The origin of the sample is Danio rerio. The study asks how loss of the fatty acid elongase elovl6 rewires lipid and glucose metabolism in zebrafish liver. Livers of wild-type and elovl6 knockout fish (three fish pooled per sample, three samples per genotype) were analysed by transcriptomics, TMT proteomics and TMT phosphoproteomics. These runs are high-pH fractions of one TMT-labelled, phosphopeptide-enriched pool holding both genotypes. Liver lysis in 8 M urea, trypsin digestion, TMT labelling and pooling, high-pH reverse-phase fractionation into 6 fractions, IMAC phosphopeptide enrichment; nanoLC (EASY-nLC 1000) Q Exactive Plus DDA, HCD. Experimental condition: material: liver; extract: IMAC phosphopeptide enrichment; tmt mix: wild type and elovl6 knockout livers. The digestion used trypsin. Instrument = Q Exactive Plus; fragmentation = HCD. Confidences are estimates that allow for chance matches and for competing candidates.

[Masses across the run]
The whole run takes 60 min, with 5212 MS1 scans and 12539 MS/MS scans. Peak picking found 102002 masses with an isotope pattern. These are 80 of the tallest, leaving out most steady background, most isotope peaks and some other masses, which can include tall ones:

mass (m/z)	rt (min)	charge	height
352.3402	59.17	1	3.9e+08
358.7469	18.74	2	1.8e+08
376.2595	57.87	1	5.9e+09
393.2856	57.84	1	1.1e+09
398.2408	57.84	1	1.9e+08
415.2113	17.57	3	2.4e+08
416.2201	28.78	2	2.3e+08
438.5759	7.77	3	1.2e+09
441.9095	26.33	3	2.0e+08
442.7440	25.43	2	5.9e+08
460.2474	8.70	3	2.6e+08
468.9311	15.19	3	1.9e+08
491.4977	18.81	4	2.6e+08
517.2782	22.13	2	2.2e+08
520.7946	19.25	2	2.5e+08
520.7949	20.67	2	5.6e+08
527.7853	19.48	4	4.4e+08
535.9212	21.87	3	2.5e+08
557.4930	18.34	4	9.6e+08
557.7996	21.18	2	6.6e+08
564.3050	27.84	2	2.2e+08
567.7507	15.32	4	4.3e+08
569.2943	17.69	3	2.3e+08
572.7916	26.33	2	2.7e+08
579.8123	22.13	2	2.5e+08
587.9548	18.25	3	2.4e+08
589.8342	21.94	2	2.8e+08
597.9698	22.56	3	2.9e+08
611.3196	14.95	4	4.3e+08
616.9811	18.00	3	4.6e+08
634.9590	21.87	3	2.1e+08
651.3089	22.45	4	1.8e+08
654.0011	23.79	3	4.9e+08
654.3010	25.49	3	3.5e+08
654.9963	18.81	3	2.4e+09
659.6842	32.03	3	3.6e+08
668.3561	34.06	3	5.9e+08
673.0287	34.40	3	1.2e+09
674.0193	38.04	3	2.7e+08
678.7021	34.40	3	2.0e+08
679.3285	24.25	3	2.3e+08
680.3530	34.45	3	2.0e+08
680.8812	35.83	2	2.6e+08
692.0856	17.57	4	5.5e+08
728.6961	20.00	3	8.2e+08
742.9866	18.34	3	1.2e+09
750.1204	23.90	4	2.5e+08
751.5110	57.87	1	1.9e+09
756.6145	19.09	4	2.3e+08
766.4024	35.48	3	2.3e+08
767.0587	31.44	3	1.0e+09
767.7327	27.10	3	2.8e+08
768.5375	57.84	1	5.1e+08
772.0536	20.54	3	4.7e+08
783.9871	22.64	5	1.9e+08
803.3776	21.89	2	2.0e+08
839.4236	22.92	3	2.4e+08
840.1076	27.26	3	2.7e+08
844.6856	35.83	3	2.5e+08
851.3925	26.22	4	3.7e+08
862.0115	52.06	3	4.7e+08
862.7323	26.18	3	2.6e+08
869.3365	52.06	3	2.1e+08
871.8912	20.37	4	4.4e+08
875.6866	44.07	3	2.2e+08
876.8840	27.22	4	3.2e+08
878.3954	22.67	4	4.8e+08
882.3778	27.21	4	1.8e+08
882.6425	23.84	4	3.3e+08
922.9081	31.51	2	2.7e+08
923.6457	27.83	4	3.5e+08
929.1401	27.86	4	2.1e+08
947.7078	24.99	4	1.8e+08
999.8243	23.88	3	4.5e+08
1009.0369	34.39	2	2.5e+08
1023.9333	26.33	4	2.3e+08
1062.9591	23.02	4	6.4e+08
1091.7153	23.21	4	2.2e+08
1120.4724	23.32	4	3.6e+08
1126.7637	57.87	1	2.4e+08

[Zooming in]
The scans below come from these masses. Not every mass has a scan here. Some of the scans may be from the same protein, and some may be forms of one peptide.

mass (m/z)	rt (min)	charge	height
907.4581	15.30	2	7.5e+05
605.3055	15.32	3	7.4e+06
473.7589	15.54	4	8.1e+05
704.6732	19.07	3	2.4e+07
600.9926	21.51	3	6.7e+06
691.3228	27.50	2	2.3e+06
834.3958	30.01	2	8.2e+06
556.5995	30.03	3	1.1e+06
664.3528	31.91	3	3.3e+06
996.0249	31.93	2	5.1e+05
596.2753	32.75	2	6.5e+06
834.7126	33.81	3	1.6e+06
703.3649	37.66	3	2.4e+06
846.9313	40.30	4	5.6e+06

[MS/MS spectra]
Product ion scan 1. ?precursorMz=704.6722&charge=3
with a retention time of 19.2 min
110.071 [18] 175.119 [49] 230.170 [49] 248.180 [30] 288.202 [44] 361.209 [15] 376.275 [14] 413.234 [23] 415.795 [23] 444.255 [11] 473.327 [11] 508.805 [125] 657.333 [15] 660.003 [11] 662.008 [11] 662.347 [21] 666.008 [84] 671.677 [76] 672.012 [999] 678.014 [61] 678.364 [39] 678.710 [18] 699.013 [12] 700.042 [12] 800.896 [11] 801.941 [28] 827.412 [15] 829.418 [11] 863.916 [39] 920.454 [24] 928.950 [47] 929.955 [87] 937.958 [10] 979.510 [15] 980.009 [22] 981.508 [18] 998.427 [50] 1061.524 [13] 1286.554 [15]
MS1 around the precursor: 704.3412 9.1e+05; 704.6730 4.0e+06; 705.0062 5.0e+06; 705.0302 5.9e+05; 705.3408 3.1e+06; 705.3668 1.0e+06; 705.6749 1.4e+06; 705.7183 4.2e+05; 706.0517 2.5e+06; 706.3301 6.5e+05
Fragment ions: 175.119 (y1 +R), 288.202 (y2 +I), 361.209 (b1 +(tmt)-M), 998.427 (b8), 800.896 (b12++), 508.805 (y8-H3PO4++), 827.412 (y15-H3PO4++), 863.916 (b14-H3PO4++), 920.454 (b15-H3PO4++), 672.012 (prec-H3PO4+++), 230.170 (tag ion)
Putative peptide: (tmt)-MSSSSSSDSGTK(tmt)GS(ph)IR (confidence 0.75) / (tmt)-MSSSSSSDS(ph)GTK(tmt)GSIR (confidence 0.10)
The peaks do not settle the modification site.

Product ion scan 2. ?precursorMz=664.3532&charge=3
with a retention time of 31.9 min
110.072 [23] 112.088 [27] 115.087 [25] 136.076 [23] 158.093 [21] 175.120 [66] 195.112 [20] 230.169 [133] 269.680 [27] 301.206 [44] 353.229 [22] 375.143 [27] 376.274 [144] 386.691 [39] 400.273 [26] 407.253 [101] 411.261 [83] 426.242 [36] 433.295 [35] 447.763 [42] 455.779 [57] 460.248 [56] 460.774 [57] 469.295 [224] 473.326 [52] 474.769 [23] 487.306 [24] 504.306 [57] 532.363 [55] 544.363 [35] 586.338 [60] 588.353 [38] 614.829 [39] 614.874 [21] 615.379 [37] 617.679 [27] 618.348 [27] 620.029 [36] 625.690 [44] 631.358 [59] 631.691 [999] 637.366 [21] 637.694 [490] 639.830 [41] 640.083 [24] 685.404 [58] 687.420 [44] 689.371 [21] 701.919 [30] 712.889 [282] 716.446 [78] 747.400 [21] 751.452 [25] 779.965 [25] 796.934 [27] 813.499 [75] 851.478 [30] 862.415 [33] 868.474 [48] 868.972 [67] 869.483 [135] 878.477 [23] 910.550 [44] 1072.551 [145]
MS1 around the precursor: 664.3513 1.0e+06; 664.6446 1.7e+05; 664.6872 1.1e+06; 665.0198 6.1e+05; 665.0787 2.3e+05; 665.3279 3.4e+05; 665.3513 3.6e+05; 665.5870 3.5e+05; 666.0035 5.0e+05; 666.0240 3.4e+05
Fragment ions: 175.120 (y1 +R), 862.415 (y8), 1072.551 (y10 +PL), 614.829 (y11++ +R), 712.889 (y13++ +PV), 301.206 (b1 +(tmt)-A), 400.273 (b2 +V), 460.248 (b6++), 158.093 (y1-NH3), 375.143 (y3-NH3), 747.400 (y14-H3PO4++), 796.934 (y15-H3PO4++), 469.295 (b3-H3PO4), 411.261 (b6-H3PO4++), 701.919 (b12-H3PO4++), 751.452 (b13-H3PO4++), 779.965 (b14-H3PO4++), 631.691 (prec-H3PO4+++), 353.229 (int(PVR)), 112.088 (Imm-R-NH3), 230.169 (tag ion)
Putative peptide: (tmt)-AVS(ph)PVRPLGQSVVGC(cam)R (confidence 0.99)

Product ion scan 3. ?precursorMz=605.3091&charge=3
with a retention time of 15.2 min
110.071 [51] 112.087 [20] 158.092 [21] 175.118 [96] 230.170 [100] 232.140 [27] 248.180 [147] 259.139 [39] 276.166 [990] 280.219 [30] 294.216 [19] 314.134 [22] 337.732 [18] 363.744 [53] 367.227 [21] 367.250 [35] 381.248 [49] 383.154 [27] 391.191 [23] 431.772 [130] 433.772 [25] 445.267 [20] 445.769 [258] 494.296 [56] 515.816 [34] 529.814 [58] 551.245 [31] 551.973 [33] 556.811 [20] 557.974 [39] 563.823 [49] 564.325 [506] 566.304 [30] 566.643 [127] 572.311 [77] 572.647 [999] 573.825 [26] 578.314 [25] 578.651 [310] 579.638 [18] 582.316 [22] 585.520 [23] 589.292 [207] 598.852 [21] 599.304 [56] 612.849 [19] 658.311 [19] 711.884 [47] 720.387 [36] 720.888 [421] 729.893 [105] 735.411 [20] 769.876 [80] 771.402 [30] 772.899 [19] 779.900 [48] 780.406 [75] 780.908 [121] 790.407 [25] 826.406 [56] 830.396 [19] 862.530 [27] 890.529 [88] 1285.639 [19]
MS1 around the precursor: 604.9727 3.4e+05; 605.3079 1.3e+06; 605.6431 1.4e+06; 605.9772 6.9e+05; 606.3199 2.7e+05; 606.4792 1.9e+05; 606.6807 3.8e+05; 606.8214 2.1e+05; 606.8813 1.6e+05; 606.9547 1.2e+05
Fragment ions: 175.118 (y1 +R), 276.166 (y2 +T), 391.191 (y3 +D), 589.292 (y5 +PT), 294.216 (b1++ +(tmt)-K(tmt)), 337.732 (b2++ +S), 381.248 (b3++ +S), 890.529 (b4 +E), 445.769 (b4++), 494.296 (b5++ +P), 529.814 (b6++ +A), 769.876 (b10++), 158.092 (y1-NH3), 259.139 (y2-NH3), 658.311 (y6-H3PO4), 826.406 (y8-H3PO4), 564.325 (b7-H3PO4++), 612.849 (b8-H3PO4++), 720.888 (b10-H3PO4++), 572.647 (prec-H3PO4+++), 599.304 (prec-H2O+++), 314.134 (int(SEP)), 112.087 (Imm-R-NH3), 230.170 (tag ion)
Putative peptide: (tmt)-K(tmt)SSEPAS(ph)PTDTR (confidence 0.99)

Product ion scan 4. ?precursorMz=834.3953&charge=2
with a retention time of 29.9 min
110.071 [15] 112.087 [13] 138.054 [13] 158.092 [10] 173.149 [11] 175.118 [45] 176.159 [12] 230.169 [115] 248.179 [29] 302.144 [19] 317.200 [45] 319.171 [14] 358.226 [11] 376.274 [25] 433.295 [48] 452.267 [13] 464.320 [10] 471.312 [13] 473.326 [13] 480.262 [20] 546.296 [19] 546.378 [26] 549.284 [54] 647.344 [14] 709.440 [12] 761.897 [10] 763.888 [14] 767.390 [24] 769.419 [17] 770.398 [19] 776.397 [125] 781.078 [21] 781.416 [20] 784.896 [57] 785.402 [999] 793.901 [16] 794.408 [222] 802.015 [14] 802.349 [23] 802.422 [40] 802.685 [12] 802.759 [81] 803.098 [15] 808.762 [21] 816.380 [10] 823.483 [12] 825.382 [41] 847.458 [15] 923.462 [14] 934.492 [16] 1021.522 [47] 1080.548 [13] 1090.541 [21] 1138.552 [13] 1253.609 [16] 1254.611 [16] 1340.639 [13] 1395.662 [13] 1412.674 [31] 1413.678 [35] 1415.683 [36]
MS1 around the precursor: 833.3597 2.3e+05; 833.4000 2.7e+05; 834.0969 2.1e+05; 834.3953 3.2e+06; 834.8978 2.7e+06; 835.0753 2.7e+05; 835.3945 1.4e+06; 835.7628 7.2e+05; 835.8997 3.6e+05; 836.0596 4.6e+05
Fragment ions: 175.118 (y1 +R), 319.171 (y3 +GS), 546.296 (y6 +GGI), 647.344 (y7 +T), 847.458 (y9 +SL), 934.492 (y10 +S), 1021.522 (y11 +S), 317.200 (b1 +(tmt)-S), 480.262 (b2 +Y), 158.092 (y1-NH3), 302.144 (y3-NH3), 1090.541 (y12-H3PO4), 1253.609 (y13-H3PO4), 549.284 (b3-H3PO4), 923.462 (b7-H3PO4), 1138.552 (b10-H3PO4), 452.267 (a2), 785.402 (prec-H3PO4++), 825.382 (prec-H2O++), 112.087 (Imm-R-NH3), 230.169 (tag ion), 1254.611 (y13-H3PO4 isotope)
Putative peptide: (tmt)-SYS(ph)SSSLTGGIGSR (confidence 0.99)

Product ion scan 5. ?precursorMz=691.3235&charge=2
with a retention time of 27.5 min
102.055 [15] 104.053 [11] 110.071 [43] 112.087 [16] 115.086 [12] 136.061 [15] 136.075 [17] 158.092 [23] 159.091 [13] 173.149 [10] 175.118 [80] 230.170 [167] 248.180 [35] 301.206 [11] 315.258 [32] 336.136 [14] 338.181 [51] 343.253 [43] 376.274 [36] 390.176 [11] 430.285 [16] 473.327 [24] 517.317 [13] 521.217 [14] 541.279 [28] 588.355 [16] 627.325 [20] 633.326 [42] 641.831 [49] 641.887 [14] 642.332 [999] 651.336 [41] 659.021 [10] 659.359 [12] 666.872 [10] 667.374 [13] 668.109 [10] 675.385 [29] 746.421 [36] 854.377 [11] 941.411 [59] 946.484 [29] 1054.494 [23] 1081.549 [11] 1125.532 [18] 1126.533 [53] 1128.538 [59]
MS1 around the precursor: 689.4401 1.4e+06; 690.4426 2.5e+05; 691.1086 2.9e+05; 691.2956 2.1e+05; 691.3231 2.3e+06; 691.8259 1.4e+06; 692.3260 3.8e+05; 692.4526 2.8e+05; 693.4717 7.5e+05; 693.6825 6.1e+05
Fragment ions: 175.118 (y1 +R), 338.181 (y2 +Y), 343.253 (b1 +(tmt)-I), 430.285 (b2 +S), 517.317 (b3 +S), 588.355 (b4 +A), 675.385 (b5 +S), 746.421 (b6 +A), 158.092 (y1-NH3), 854.377 (y8-H3PO4), 941.411 (y9-H3PO4), 946.484 (b8-H3PO4), 315.258 (a1), 642.332 (prec-H3PO4++), 104.053 (Imm-M), 112.087 (Imm-R-NH3), 136.075 (Imm-Y), 230.170 (tag ion)
Putative peptide: (tmt)-ISSASAMS(ph)YR (confidence 0.99)

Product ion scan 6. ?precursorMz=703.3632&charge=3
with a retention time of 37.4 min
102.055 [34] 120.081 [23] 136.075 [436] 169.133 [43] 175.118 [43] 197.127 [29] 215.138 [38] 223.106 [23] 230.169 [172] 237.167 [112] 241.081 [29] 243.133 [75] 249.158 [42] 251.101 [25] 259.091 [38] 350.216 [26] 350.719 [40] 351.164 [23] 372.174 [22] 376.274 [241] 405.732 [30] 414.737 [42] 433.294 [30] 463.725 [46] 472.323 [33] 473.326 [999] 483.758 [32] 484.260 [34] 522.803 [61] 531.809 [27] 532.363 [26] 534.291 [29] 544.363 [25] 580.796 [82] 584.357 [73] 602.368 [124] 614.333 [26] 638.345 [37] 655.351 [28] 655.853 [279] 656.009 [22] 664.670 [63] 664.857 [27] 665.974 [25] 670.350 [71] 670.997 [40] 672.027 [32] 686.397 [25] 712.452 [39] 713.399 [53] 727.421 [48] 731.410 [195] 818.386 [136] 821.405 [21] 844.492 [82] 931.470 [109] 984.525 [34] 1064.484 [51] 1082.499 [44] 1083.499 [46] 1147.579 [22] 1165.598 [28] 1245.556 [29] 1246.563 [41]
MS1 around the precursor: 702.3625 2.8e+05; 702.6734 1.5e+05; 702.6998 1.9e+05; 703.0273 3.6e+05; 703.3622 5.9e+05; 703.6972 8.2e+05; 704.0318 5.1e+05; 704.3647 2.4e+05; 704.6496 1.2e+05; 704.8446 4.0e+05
Fragment ions: none
Putative peptide: none found

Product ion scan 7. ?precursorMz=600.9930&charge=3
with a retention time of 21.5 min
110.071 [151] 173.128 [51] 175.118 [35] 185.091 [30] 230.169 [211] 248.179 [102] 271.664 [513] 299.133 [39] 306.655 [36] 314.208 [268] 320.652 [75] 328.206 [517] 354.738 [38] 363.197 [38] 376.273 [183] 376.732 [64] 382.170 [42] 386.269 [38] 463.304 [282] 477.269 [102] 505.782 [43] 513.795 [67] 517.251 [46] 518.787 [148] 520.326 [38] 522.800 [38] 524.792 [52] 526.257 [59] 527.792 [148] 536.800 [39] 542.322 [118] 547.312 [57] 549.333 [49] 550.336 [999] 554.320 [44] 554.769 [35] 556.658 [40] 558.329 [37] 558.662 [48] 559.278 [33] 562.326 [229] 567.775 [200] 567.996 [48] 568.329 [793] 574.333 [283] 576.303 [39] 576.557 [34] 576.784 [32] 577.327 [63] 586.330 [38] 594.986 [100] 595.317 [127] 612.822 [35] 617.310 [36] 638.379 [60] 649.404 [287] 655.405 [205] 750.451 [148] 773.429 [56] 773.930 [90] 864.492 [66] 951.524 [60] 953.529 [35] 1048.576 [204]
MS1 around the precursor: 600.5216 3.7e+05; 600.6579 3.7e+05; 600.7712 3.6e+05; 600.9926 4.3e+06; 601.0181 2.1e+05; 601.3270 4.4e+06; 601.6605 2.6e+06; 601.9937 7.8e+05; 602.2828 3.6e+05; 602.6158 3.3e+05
Fragment ions: 376.273 (y1 +K(tmt)), 463.304 (y2 +S), 550.336 (y3 +S), 649.404 (y4 +V), 750.451 (y5 +T), 864.492 (y6 +N), 951.524 (y7 +S), 1048.576 (y8 +P), 524.792 (y8++), 386.269 (b1 +(tmt)-R), 320.652 (b3++ +SS(ph)), 526.257 (b7++), 576.784 (b8++ +T), 542.322 (b3-H3PO4), 271.664 (b3-H3PO4++), 655.405 (b4-H3PO4), 328.206 (b4-H3PO4++), 376.732 (b5-H3PO4++), 953.529 (b7-H3PO4), 477.269 (b7-H3PO4++), 517.251 (b7-H2O++), 527.792 (b8-H3PO4++), 567.775 (b8-H2O++), 577.327 (b9-H3PO4++), 617.310 (b9-H2O++), 568.329 (prec-H3PO4+++), 594.986 (prec-H2O+++), 595.317 (prec-NH3+++), 185.091 (int(PS)), 299.133 (int(PSN)), 230.169 (tag ion)
Putative peptide: (tmt)-RSS(ph)LPSNTVSSK(tmt) (confidence 0.75) / (tmt)-RS(ph)SLPSNTVSSK(tmt) (confidence 0.20)
The peaks do not settle the modification site.

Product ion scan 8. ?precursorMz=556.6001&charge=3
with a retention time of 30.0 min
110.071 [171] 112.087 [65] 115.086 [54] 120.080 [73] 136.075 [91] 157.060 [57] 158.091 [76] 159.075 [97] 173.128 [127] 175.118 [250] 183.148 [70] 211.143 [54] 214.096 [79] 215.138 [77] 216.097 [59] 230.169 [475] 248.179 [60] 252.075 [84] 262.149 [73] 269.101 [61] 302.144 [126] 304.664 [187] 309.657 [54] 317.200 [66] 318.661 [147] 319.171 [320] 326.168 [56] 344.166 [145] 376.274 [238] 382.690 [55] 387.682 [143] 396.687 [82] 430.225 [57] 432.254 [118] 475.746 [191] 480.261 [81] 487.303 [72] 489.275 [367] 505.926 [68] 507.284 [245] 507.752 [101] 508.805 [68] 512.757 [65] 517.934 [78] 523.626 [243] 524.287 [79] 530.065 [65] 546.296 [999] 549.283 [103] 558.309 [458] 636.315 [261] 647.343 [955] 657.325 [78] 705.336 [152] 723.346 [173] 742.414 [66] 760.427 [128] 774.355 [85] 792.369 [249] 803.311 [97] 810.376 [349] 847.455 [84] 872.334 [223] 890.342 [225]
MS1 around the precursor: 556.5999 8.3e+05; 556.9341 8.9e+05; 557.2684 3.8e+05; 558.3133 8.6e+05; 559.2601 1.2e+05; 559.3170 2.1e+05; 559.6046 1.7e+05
The same neutral mass as scan 4, in a different charge state and at about the same time. Shared peaks include that scan's b1, b2, y1, y3, y6, y7 and y9.
Fragment ions: 175.118 (y1 +R), 262.149 (y2 +S), 319.171 (y3 +G), 432.254 (y4 +I), 489.275 (y5 +G), 546.296 (y6 +G), 647.343 (y7 +T), 760.427 (y8 +L), 847.455 (y9 +S), 317.200 (b1 +(tmt)-S), 480.261 (b2 +Y), 158.091 (y1-NH3), 302.144 (y3-NH3), 742.414 (y8-H2O), 549.283 (b3-H3PO4), 636.315 (b4-H3PO4), 723.346 (b5-H3PO4), 803.311 (b5-H2O), 810.376 (b6-H3PO4), 890.342 (b6-H2O), 159.075 (int(TG)), 215.138 (int(LT)), 216.097 (int(TGG)), 112.087 (Imm-R-NH3), 136.075 (Imm-Y), 230.169 (tag ion)
Putative peptide: (tmt)-SYS(ph)SSSLTGGIGSR (confidence 0.85) / (tmt)-SYSS(ph)SSLTGGIGSR (confidence 0.15)
The peaks do not settle the modification site.

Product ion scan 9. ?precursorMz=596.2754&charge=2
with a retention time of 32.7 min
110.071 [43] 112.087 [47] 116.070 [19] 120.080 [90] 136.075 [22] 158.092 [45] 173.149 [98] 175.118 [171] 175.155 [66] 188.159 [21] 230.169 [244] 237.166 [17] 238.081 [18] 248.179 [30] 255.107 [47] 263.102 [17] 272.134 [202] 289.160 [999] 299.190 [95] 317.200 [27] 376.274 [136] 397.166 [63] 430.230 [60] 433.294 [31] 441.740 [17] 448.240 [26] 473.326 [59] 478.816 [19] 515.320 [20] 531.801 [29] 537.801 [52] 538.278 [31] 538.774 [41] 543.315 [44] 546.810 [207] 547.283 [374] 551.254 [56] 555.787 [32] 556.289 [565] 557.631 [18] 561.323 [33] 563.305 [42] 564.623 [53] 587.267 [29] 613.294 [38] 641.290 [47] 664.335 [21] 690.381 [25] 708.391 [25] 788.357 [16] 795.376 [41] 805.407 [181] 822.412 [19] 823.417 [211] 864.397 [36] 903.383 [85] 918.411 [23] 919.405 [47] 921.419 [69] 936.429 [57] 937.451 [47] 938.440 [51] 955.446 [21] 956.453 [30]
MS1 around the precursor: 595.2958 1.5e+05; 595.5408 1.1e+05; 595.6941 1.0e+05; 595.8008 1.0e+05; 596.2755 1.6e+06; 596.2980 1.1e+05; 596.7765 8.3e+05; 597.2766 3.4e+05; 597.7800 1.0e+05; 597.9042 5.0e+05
Fragment ions: 175.118 (y1 +R), 289.160 (y2 +N), 551.254 (y4 +FD), 664.335 (y5 +I), 795.376 (y6 +M), 397.166 (b1 +(tmt)-S(ph)), 641.290 (b3 +MI), 788.357 (b4 +F), 903.383 (b5 +D), 158.092 (y1-NH3), 272.134 (y2-NH3), 430.230 (b2-H3PO4), 543.315 (b3-H3PO4), 690.381 (b4-H3PO4), 805.407 (b5-H3PO4), 613.294 (a3), 547.283 (prec-H3PO4++), 587.267 (prec-H2O++), 263.102 (int(FD)), 112.087 (Imm-R-NH3), 120.080 (Imm-F), 230.169 (tag ion)
Putative peptide: (tmt)-S(ph)MIFDNR (confidence 0.99)

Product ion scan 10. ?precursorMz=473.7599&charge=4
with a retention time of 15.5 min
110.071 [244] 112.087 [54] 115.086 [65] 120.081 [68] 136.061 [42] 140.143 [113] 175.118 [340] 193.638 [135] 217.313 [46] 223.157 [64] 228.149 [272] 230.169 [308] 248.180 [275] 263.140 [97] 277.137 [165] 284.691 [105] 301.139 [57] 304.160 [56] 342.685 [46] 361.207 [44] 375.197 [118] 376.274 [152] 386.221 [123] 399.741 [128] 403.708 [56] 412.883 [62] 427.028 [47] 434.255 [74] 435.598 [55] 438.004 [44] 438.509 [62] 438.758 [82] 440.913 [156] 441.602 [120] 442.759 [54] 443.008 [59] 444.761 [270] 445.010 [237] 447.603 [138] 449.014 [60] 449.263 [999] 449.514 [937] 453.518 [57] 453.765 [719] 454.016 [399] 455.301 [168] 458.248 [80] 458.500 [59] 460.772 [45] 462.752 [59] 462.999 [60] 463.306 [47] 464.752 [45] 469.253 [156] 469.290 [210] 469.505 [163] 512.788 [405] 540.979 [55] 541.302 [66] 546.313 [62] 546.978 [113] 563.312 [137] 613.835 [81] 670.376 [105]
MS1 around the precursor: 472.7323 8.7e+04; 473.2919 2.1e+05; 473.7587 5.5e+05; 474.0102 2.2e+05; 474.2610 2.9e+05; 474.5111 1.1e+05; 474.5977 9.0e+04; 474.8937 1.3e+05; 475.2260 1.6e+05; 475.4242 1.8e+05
Fragment ions: 175.118 (y1 +R), 304.160 (y2 +E), 399.741 (y4++ +K(tmt)H), 512.788 (y6++ +PE), 563.312 (y7++ +T), 613.835 (y8++ +T), 670.376 (y9++ +L), 193.638 (b1++ +(tmt)-R), 277.137 (b2++ +S(ph)), 228.149 (b2-H3PO4++), 284.691 (b3-H3PO4++), 375.197 (b4-H2O++), 449.263 (prec-H3PO4++++), 469.253 (prec-H2O++++), 469.505 (prec-NH3++++), 110.071 (Imm-H), 112.087 (Imm-R-NH3), 230.169 (tag ion), 449.514 (prec-H3PO4++++ isotope)
Putative peptide: (tmt)-RS(ph)LTTPEK(tmt)HER (confidence 0.99)

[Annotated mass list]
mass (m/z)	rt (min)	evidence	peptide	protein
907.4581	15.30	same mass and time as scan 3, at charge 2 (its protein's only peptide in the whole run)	(tmt)-K(tmt)SSEPAS(ph)PTDTR	sh3pxd2b (rests on one peptide)
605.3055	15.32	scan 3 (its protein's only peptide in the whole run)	(tmt)-K(tmt)SSEPAS(ph)PTDTR	sh3pxd2b (rests on one peptide)
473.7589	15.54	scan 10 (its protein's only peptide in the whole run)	(tmt)-RS(ph)LTTPEK(tmt)HER	fam210b (rests on one peptide)
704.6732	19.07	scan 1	(tmt)-MSSSSSSDSGTK(tmt)GS(ph)IR (site uncertain)	ahnak
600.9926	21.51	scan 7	(tmt)-RSS(ph)LPSNTVSSK(tmt) (site uncertain)	arhgap31
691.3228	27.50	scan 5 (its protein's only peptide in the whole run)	(tmt)-ISSASAMS(ph)YR	krt18b (or a close relative) (rests on one peptide)
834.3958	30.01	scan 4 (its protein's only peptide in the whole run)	(tmt)-SYS(ph)SSSLTGGIGSR	Zgc:92380 (E7FAL7) (rests on one peptide)
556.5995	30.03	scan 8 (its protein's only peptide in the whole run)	(tmt)-SYS(ph)SSSLTGGIGSR (site uncertain)	Zgc:92380 (E7FAL7) (rests on one peptide)
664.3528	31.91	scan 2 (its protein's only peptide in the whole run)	(tmt)-AVS(ph)PVRPLGQSVVGC(cam)R	spinb (rests on one peptide)
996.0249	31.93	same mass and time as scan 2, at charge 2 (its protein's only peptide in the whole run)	(tmt)-AVS(ph)PVRPLGQSVVGC(cam)R	spinb (rests on one peptide)
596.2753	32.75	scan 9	(tmt)-S(ph)MIFDNR	arhgap31
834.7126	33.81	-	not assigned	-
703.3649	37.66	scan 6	not assigned	-
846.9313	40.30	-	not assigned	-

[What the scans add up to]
- Scans 7 and 9: 2 peptides of Rho GTPase-activating protein 31 (arhgap31, E9QGF9). These scans cover residues 719-730 and 1379-1385 of its 1391 residues.